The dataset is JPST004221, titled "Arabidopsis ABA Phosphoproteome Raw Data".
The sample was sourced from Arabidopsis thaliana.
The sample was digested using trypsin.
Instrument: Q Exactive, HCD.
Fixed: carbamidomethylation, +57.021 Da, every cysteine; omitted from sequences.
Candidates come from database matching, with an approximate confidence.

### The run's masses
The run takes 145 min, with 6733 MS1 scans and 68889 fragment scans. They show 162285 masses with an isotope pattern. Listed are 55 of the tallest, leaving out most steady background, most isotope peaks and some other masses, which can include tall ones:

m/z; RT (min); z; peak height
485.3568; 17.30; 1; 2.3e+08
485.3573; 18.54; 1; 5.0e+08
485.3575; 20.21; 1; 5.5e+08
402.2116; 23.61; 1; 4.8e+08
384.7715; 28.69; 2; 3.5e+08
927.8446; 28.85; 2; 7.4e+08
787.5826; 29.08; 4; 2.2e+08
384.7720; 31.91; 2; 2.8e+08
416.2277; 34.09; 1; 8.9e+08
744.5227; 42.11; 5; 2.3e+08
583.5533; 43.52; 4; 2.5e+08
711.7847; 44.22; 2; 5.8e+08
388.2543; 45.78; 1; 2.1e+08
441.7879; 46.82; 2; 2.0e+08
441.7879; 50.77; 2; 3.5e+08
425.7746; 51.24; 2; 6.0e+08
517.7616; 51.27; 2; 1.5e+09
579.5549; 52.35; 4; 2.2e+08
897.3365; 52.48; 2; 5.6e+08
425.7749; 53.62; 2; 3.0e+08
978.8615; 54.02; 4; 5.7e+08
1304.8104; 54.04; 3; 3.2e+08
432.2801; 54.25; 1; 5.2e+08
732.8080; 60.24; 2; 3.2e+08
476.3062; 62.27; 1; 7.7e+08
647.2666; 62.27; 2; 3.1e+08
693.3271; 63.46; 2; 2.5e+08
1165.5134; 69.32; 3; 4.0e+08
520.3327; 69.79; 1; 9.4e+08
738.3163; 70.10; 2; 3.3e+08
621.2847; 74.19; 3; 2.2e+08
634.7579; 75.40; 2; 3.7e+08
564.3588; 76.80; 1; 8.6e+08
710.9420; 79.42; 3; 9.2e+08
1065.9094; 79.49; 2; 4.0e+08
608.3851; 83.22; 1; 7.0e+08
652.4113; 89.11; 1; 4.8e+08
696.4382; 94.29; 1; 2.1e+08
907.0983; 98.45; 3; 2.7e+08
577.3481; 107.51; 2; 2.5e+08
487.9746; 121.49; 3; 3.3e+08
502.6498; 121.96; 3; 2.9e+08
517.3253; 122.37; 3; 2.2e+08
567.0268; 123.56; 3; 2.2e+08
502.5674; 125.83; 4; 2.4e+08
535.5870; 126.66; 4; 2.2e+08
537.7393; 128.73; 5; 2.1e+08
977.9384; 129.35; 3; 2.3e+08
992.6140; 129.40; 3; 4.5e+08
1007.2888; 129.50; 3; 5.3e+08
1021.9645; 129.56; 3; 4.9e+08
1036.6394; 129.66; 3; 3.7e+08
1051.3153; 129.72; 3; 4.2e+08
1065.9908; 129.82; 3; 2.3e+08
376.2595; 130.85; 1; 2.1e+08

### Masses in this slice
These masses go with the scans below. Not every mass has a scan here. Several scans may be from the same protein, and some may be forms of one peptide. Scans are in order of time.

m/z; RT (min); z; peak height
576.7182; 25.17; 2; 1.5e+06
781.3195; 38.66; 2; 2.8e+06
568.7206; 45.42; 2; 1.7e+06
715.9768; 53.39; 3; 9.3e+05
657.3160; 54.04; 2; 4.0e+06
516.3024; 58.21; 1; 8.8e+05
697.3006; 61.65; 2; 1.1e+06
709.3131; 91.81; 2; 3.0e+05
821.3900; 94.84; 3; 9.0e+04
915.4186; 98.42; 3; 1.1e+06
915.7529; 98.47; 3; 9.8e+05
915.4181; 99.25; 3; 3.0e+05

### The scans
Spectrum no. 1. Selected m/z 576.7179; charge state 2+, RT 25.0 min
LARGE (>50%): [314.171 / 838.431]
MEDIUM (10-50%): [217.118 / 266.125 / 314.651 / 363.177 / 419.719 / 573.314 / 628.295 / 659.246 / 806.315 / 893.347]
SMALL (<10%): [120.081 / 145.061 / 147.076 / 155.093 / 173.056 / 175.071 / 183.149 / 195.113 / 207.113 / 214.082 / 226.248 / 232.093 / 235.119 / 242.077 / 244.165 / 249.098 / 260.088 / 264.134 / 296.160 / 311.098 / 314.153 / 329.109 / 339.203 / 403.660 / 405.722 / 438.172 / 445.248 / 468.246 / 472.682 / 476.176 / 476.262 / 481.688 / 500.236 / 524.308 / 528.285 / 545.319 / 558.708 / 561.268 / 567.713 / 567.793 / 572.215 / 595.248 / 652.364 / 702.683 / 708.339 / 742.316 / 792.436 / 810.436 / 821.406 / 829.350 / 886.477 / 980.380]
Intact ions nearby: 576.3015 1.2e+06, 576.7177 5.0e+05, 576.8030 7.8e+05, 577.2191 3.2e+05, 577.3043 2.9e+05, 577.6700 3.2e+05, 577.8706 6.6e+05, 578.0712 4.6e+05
Leading candidate: DGSSFSM(+15.99)T(+79.97)PK
Est. probability: 95%
Lower-ranked matches: none
Source protein: Cell division cycle 5-like protein (CDC5, P92948)
Peak identities: 120.081 = F immonium, 145.061 = a2, 173.056 = b2, 232.093 = a3, 242.077 = b3-H2O, 244.165 = y2, 260.088 = b3, 329.109 = b4-H2O, 403.660 = y6 2+, 438.172 = y7-H2O 2+, 476.176 = b5-H2O, 481.688 = y8-H2O 2+, 561.268 = y5-H3PO4, 567.713 = parent-H2O 2+, 572.215 = y4, 595.248 = y5-CH4SO, 659.246 = y5, 708.339 = y6-H3PO4, 742.316 = y6-CH4SO, 806.315 = y6, 829.350 = y7-CH4SO, 893.347 = y7, 980.380 = y8

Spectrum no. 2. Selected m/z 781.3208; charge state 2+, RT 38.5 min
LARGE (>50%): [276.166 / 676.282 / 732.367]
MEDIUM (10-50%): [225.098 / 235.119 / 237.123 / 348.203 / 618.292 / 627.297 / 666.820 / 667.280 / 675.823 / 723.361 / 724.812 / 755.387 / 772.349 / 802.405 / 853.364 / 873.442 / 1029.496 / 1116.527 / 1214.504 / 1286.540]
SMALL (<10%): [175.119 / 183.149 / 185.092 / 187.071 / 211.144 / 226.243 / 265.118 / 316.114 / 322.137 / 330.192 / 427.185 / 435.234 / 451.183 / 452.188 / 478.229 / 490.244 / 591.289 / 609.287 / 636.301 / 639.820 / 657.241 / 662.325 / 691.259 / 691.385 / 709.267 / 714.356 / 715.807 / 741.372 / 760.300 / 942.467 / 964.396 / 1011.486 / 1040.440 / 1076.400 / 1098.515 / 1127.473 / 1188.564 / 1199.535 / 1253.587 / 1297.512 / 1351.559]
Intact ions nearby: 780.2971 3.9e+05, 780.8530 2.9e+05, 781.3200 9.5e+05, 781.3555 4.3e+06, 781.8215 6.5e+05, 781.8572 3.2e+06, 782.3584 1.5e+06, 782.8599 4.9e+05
Leading candidate: TYGEEEPVS(+79.97)PM(+15.99)AR
Est. probability: 90%
Lower-ranked matches: none
Source protein: Wax ester synthase/diacylglycerol acyltransferase 7 (WSD7, Q94CK0)
Peak identities: 175.119 = y1, 237.123 = a2, 265.118 = b2, 322.137 = b3, 427.185 = y7 2+, 451.183 = b4, 490.244 = y4, 657.241 = y5, 691.259 = b6-H2O, 709.267 = b6, 755.387 = y7-H3PO4, 853.364 = y7, 964.396 = y8-H2O, 1199.535 = y11-H3PO4, 1297.512 = y11

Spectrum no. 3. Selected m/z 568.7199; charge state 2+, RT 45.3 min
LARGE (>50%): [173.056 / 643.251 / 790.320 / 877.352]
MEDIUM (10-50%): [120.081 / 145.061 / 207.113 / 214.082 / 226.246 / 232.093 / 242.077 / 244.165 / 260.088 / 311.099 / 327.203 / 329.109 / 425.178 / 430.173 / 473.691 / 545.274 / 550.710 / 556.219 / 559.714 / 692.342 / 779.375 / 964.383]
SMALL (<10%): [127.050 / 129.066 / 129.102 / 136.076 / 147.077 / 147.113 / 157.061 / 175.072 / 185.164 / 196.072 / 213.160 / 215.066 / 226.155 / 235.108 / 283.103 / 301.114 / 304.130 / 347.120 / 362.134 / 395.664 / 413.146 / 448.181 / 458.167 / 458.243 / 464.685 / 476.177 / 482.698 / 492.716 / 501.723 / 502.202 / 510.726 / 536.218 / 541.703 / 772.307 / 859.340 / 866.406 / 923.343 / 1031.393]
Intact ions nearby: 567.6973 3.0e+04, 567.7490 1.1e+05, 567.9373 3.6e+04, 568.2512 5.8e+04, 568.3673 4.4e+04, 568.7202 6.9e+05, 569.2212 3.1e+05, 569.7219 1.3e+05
Against scan 1, the neutral mass is about 16.00 Da lighter. Recurring here: that scan's b2, b3 and y2. Moved by the same mass, divided by the ion's charge: scan 1's y4 to 556.219, y5 to 643.251, y6 to 790.320, y6 2+ to 395.664, y7 to 877.352.
Leading candidate: DGSSFSMT(+79.97)PK
Est. probability: 99%
Lower-ranked matches: none
Source protein: Cell division cycle 5-like protein (CDC5, P92948)
Peak identities: 120.081 = F immonium, 129.102 = y1-H2O, 145.061 = a2, 147.077 = internal SS-CO, 147.113 = y1, 157.061 = internal SS-H2O, 173.056 = b2, 175.072 = internal SS, 207.113 = internal SF-CO, 226.155 = y2-H2O, 232.093 = a3, 235.108 = internal SF, 242.077 = b3-H2O, 244.165 = y2, 260.088 = b3, 327.203 = y3-H3PO4, 329.109 = b4-H2O, 347.120 = b4, 395.664 = y6 2+, 425.178 = y3, 430.173 = y7-H2O 2+, 458.243 = y4-H3PO4, 473.691 = y8-H2O 2+, 476.177 = b5-H2O, 482.698 = y8 2+, 502.202 = y9-H2O 2+, 545.274 = y5-H3PO4, 556.219 = y4, 559.714 = parent-H2O 2+, 643.251 = y5, 692.342 = y6-H3PO4, 772.307 = y6-H2O, 779.375 = y7-H3PO4, 790.320 = y6, 859.340 = y7-H2O, 866.406 = y8-H3PO4, 877.352 = y7, 964.383 = y8

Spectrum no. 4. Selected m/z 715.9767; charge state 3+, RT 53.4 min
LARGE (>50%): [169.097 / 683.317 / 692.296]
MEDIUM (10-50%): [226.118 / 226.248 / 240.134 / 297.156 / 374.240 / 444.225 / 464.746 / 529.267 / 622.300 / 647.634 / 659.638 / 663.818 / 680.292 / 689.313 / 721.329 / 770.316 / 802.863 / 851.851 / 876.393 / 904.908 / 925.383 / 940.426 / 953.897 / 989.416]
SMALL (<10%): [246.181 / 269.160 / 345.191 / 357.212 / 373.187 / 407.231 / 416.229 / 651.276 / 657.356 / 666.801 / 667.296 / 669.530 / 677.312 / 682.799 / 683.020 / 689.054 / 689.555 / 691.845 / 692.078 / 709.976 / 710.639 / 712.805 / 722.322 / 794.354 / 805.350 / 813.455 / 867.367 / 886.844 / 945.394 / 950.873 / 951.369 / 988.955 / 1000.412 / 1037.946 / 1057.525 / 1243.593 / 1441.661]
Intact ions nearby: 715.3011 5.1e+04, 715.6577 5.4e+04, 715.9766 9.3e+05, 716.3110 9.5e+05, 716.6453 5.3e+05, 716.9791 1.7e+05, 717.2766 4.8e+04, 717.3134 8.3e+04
Leading candidate: APAGFYDT(+79.97)ADEDRPADQVK
Est. probability: 99%
Lower-ranked matches: none
Source protein: Cell division cycle 5-like protein (CDC5, P92948)
Peak identities: 169.097 = b2, 226.118 = internal PAG, 240.134 = b3, 246.181 = y2, 269.160 = a4, 297.156 = b4, 357.212 = y3-NH3, 373.187 = internal PAGF, 374.240 = y3, 407.231 = y7 2+, 416.229 = a5, 444.225 = b5, 464.746 = y8 2+, 529.267 = y9 2+, 622.300 = y11 2+, 651.276 = internal PAGFYD, 657.356 = y6, 663.818 = y12-H3PO4 2+, 683.317 = parent-H3PO4 3+, 692.296 = y18 3+, 709.976 = parent-H2O 3+, 712.805 = y12 2+, 721.329 = y13-H3PO4 2+, 770.316 = y13 2+, 802.863 = y14-H3PO4 2+, 805.350 = b8-H3PO4, 813.455 = y7, 851.851 = y14 2+, 876.393 = b9-H3PO4, 886.844 = b16 2+, 904.908 = y16-H3PO4 2+, 925.383 = y15 2+, 940.426 = y17-H3PO4 2+, 950.873 = b17 2+, 951.369 = b17 2+ 13C, 953.897 = y16 2+, 988.955 = y18-H3PO4 2+, 989.416 = y17 2+, 1000.412 = b18 2+, 1037.946 = y18 2+, 1057.525 = y9, 1243.593 = y11, 1441.661 = y13-H3PO4

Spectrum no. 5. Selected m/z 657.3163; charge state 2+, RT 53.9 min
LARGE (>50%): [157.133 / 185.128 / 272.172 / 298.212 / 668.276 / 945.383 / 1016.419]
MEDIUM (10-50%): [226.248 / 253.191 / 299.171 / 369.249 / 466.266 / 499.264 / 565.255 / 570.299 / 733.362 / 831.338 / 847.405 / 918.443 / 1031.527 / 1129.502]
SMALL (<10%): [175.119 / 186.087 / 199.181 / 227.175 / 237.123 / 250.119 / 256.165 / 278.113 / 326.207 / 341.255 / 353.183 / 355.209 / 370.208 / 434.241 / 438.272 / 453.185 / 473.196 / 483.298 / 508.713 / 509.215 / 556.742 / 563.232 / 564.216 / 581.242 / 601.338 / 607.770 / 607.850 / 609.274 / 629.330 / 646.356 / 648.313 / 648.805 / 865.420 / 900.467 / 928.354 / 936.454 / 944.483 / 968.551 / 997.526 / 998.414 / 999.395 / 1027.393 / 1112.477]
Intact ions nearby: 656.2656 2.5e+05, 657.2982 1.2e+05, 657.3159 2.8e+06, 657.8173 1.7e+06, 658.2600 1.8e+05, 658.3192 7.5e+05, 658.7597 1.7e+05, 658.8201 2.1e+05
Leading candidate: ALLANYSQT(+79.97)PR
Est. probability: 99%
Lower-ranked matches: none
Source protein: Cell division cycle 5-like protein (CDC5, P92948)
Peak identities: 157.133 = a2, 175.119 = y1, 185.128 = b2, 186.087 = internal AN, 199.181 = internal LL-CO, 227.175 = internal LL, 250.119 = internal NY-CO, 272.172 = y2, 278.113 = internal NY, 298.212 = b3, 299.171 = internal LAN, 341.255 = a4, 355.209 = y3-H3PO4, 369.249 = b4, 453.185 = y3, 466.266 = b5-NH3, 473.196 = y7 2+, 508.713 = y8 2+, 556.742 = y9-NH3 2+, 563.232 = y4-H2O, 564.216 = y4-NH3, 565.255 = y9 2+, 570.299 = y5-H3PO4, 581.242 = y4, 629.330 = b6-NH3, 646.356 = b6, 648.313 = parent-H2O 2+, 648.805 = parent-NH3 2+, 668.276 = y5, 733.362 = y6-H3PO4, 831.338 = y6, 847.405 = y7-H3PO4, 918.443 = y8-H3PO4, 928.354 = y7-NH3, 944.483 = b9-H3PO4, 945.383 = y7, 998.414 = y8-H2O, 999.395 = y8-NH3, 1016.419 = y8, 1031.527 = y9-H3PO4, 1112.477 = y9-NH3, 1129.502 = y9

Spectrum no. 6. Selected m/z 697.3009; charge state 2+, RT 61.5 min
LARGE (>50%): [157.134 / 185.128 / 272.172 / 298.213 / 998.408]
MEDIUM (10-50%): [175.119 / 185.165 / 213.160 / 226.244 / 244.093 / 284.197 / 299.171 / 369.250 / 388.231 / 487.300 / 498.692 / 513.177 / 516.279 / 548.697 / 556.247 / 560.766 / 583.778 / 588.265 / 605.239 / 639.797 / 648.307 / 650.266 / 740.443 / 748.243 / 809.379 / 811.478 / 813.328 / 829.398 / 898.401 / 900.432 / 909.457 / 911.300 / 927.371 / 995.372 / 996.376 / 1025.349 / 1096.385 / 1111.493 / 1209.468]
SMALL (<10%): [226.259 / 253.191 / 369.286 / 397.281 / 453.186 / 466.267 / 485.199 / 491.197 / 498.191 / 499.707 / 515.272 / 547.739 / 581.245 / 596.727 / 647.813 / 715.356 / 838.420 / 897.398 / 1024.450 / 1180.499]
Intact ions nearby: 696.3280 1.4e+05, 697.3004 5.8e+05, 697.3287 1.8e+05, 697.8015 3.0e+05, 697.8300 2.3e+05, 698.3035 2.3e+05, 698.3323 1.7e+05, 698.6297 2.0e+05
Relative to scan 5, this peptide measures about 79.97 Da heavier. Shared peaks include scan 5's b2, b3, b4, y1, y2, y3 and y4. Moved by the same mass, divided by the ion's charge: scan 5's y5 to 748.243, y6 to 911.300, y7 to 1025.349, y7 2+ to 513.177, y8 to 1096.385.
Leading candidate: ALLANYS(+79.97)QT(+79.97)PR
Est. probability: 99%
Lower-ranked matches: none
Source protein: Cell division cycle 5-like protein (CDC5, P92948)
Peak identities: 157.134 = a2, 175.119 = y1, 185.128 = b2, 272.172 = y2, 298.213 = b3, 299.171 = internal LAN, 369.250 = b4, 453.186 = y3, 466.267 = b5-NH3, 499.707 = y8-H3PO4 2+, 513.177 = y7 2+, 548.697 = y8 2+, 556.247 = y9-H3PO4 2+, 581.245 = y4, 596.727 = y9-NH3 2+, 605.239 = y9 2+, 648.307 = parent-H3PO4 2+, 650.266 = y5-H3PO4, 748.243 = y5, 813.328 = y6-H3PO4, 911.300 = y6, 927.371 = y7-H3PO4, 998.408 = y8-H3PO4, 1024.450 = b9-H3PO4, 1025.349 = y7, 1096.385 = y8, 1111.493 = y9-H3PO4, 1209.468 = y9

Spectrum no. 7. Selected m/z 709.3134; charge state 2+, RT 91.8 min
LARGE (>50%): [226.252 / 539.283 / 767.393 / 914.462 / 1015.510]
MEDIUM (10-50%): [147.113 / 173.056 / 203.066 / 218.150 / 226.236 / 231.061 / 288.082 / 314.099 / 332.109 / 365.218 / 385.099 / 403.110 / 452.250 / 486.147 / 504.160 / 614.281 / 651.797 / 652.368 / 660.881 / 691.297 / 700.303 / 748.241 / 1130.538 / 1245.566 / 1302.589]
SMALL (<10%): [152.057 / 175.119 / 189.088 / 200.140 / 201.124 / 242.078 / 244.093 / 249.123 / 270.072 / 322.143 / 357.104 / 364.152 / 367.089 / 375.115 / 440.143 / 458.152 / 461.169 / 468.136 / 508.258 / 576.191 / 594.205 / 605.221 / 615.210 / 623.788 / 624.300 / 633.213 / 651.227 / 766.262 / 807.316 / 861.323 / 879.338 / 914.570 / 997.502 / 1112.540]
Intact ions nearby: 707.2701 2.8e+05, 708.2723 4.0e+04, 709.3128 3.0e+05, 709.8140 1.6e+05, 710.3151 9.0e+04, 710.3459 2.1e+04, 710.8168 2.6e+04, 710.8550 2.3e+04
Leading candidate: GDDDEVGATPENAK
Est. probability: 40%
Lower-ranked matches: none
Source protein: Glucan endo-1,3-beta-glucosidase 11 (At1g32860, Q8L868), if the peptide is right
Peak identities: 147.113 = y1, 173.056 = b2, 200.140 = y2-H2O, 201.124 = y2-NH3, 218.150 = y2, 270.072 = b3-H2O, 288.082 = b3, 375.115 = a4, 385.099 = b4-H2O, 403.110 = b4, 508.258 = y10 2+, 614.281 = y12-H2O 2+, 700.303 = parent-H2O 2+, 997.502 = y10-H2O, 1015.510 = y10, 1130.538 = y11, 1245.566 = y12

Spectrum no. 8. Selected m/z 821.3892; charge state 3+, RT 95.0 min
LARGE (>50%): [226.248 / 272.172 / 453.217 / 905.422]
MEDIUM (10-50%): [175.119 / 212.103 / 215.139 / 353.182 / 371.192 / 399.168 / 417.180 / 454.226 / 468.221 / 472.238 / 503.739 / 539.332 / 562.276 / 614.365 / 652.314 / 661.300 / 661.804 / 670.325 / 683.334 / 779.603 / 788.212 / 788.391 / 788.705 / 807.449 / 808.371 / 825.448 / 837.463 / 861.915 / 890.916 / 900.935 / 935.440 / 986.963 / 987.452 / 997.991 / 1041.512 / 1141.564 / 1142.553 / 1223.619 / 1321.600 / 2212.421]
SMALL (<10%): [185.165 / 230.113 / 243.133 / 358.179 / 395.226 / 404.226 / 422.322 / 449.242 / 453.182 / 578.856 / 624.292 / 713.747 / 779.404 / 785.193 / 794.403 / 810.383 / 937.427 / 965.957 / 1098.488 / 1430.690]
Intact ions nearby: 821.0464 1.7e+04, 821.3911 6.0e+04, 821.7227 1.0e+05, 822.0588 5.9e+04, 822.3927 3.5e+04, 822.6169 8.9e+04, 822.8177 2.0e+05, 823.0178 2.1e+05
Leading candidate: EIQTPNPM(+15.99)LTPSMTPGGAGLT(+79.97)PR
Est. probability: 98%
Lower-ranked matches: none
Source protein: Cell division cycle 5-like protein (CDC5, P92948)
Peak identities: 175.119 = y1, 212.103 = internal PN, 215.139 = a2, 230.113 = internal QT, 243.133 = b2, 272.172 = y2, 353.182 = b3-H2O, 358.179 = internal PM(+15.99)L, 371.192 = b3, 404.226 = y9-H3PO4 2+, 417.180 = internal TPSM, 453.182 = y3, 453.217 = y9 2+, 454.226 = b4-H2O, 472.238 = b4, 503.739 = y10 2+, 661.300 = y13 2+, 661.804 = y13 2+ 13C, 670.325 = internal PNPM(+15.99)LT, 683.334 = b6, 807.449 = y9-H3PO4, 808.371 = y8, 905.422 = y9, 986.963 = y19-H2O 2+, 987.452 = y19-NH3 2+, 1141.564 = b10, 1223.619 = y13-H3PO4, 1321.600 = y13

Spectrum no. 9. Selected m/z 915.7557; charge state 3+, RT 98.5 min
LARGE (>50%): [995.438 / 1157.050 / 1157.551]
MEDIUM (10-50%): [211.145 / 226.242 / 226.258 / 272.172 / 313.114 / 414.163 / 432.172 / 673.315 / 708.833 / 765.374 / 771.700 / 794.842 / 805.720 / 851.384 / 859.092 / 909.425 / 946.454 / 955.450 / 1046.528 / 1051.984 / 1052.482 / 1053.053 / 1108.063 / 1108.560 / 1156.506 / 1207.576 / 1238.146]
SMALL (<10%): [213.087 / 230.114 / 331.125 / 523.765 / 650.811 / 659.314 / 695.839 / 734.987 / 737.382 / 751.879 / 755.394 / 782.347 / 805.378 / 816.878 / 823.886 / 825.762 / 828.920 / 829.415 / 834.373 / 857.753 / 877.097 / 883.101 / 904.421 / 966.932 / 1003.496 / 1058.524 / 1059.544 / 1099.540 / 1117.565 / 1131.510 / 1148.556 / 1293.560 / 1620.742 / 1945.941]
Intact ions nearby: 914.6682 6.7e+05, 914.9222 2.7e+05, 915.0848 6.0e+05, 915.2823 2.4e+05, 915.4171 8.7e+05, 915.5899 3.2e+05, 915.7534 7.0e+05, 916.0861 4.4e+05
Leading candidate: DSQTPLLGGENPELHPSDFTGVT(+79.97)PR selected as M+1
Est. probability: 55%
Lower-ranked matches: DSQTPLLGGENPELHPSDFT(+79.97)GVTPR selected as M+1, probability 20%; DSQTPLLGGENPELHPS(+79.97)DFTGVTPR selected as M+1, probability 15%
These differ only in where the modification sits.
Source protein: Cell division cycle 5-like protein (CDC5, P92948)
Peak identities (first sequence): 272.172 = y2, 313.114 = b3-H2O, 331.125 = b3, 414.163 = b4-H2O, 432.172 = b4, 737.382 = b7-H2O, 755.394 = b7, 816.878 = y14 2+, 909.425 = parent-H2O 3+, 946.454 = y18-H3PO4 2+, 966.932 = y17 2+, 995.438 = y18 2+, 1051.984 = y19 2+, 1052.482 = y19 2+ 13C, 1058.524 = y10-H3PO4, 1059.544 = y20-H3PO4 2+, 1108.063 = y21-H3PO4 2+, 1108.560 = y21-H3PO4 2+ 13C, 1156.506 = y10, 1157.050 = y21 2+, 1157.551 = y21 2+ 13C, 1207.576 = y22 2+, 1293.560 = y11

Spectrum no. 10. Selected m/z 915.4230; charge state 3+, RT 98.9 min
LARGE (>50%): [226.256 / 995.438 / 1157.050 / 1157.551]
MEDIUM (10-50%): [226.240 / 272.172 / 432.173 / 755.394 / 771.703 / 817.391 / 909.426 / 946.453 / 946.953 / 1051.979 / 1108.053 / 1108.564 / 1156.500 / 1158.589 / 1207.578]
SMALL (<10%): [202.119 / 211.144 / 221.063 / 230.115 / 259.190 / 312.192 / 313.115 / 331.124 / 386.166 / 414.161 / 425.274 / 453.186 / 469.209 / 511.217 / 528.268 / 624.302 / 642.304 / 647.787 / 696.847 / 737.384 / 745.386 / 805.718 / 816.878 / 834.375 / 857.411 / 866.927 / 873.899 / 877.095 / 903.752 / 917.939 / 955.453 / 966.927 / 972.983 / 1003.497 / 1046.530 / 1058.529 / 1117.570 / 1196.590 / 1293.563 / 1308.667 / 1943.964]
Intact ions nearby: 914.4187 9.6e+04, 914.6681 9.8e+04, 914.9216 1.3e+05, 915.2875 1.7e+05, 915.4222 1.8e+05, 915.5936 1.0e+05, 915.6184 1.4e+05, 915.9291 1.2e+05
Leading candidate: DSQTPLLGGENPELHPSDFTGVT(+79.97)PR
Est. probability: 95%
Lower-ranked matches: none
Source protein: Cell division cycle 5-like protein (CDC5, P92948)
Peak identities: 202.119 = internal QT-CO, 211.144 = internal PL, 230.115 = internal QT, 272.172 = y2, 312.192 = internal TPL, 313.115 = b3-H2O, 331.124 = b3, 414.161 = b4-H2O, 425.274 = internal TPLL, 432.173 = b4, 453.186 = y3, 511.217 = b5-H2O, 624.302 = b6-H2O, 642.304 = b6, 737.384 = b7-H2O, 755.394 = b7, 816.878 = y14 2+, 873.899 = y15 2+, 909.426 = parent-H2O 3+, 917.939 = y17-H3PO4 2+, 946.453 = y18-H3PO4 2+, 946.953 = y18-H3PO4 2+ 13C, 966.927 = y17 2+, 995.438 = y18 2+, 1051.979 = y19 2+, 1058.529 = y10-H3PO4, 1108.053 = y21-H3PO4 2+, 1108.564 = y21-H3PO4 2+ 13C, 1156.500 = y10, 1157.050 = y21 2+, 1157.551 = y21 2+ 13C, 1158.589 = y22-H3PO4 2+, 1207.578 = y22 2+, 1293.563 = y11, 1308.667 = y12-H3PO4

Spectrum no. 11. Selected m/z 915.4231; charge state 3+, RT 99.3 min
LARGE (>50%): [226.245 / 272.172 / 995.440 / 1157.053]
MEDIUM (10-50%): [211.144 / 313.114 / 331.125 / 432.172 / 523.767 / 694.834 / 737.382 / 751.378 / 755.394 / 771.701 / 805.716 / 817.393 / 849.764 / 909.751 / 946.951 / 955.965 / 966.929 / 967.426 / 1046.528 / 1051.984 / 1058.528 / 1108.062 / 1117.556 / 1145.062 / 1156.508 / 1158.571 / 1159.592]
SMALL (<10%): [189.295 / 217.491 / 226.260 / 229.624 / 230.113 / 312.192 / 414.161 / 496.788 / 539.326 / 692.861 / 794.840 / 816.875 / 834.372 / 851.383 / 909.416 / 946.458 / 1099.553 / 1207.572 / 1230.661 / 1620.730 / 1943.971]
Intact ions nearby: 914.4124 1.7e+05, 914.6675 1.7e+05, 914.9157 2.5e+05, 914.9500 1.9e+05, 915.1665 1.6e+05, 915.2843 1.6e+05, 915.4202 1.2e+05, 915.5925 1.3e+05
The same precursor as scan 10 and at about the same time. The peaks in common include that scan's y2, y10, y14 2+, y17 2+, y18 2+, y19 2+, y21 2+ and y22 2+.
Leading candidate: DSQTPLLGGENPELHPSDFTGVT(+79.97)PR
Est. probability: 70%
Lower-ranked matches: DSQTPLLGGENPELHPSDFT(+79.97)GVTPR, probability 15%; DSQTPLLGGENPELHPS(+79.97)DFTGVTPR, probability 5%
These differ only in where the modification sits.
Source protein: Cell division cycle 5-like protein (CDC5, P92948)
Peak identities (first sequence): 211.144 = internal PL, 230.113 = internal QT, 272.172 = y2, 312.192 = internal TPL, 313.114 = b3-H2O, 331.125 = b3, 414.161 = b4-H2O, 432.172 = b4, 737.382 = b7-H2O, 755.394 = b7, 816.875 = y14 2+, 909.416 = parent-H2O 3+, 909.751 = parent-NH3 3+, 946.458 = y18-H3PO4 2+, 966.929 = y17 2+, 967.426 = y17 2+ 13C, 995.440 = y18 2+, 1051.984 = y19 2+, 1058.528 = y10-H3PO4, 1108.062 = y21-H3PO4 2+, 1156.508 = y10, 1157.053 = y21 2+, 1207.572 = y22 2+

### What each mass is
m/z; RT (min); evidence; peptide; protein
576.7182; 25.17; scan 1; DGSSFSM(+15.99)T(+79.97)PK; CDC5
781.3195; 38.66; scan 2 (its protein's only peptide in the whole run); TYGEEEPVS(+79.97)PM(+15.99)AR; WSD7 (rests on one peptide)
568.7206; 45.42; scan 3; DGSSFSMT(+79.97)PK; CDC5
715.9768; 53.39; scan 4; APAGFYDT(+79.97)ADEDRPADQVK; CDC5
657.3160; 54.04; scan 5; ALLANYSQT(+79.97)PR; CDC5
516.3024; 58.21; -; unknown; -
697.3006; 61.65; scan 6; ALLANYS(+79.97)QT(+79.97)PR; CDC5
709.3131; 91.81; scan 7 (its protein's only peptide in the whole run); GDDDEVGATPENAK (only a guess); At1g32860, if the peptide is right (rests on one peptide)
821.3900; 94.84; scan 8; EIQTPNPM(+15.99)LTPSMTPGGAGLT(+79.97)PR; CDC5
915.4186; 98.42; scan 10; DSQTPLLGGENPELHPSDFTGVT(+79.97)PR; CDC5
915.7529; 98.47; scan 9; DSQTPLLGGENPELHPSDFTGVT(+79.97)PR selected as M+1 (site uncertain); CDC5
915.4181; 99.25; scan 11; DSQTPLLGGENPELHPSDFTGVT(+79.97)PR (site uncertain); CDC5

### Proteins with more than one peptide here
- Scans 1, 3, 4, 5, 6, 8, 9, 10 and 11: 5 peptides of Cell division cycle 5-like protein (CDC5, P92948). These scans cover residues 219-237, 335-345, 377-401, 404-426 and 434-443 of its 844 residues.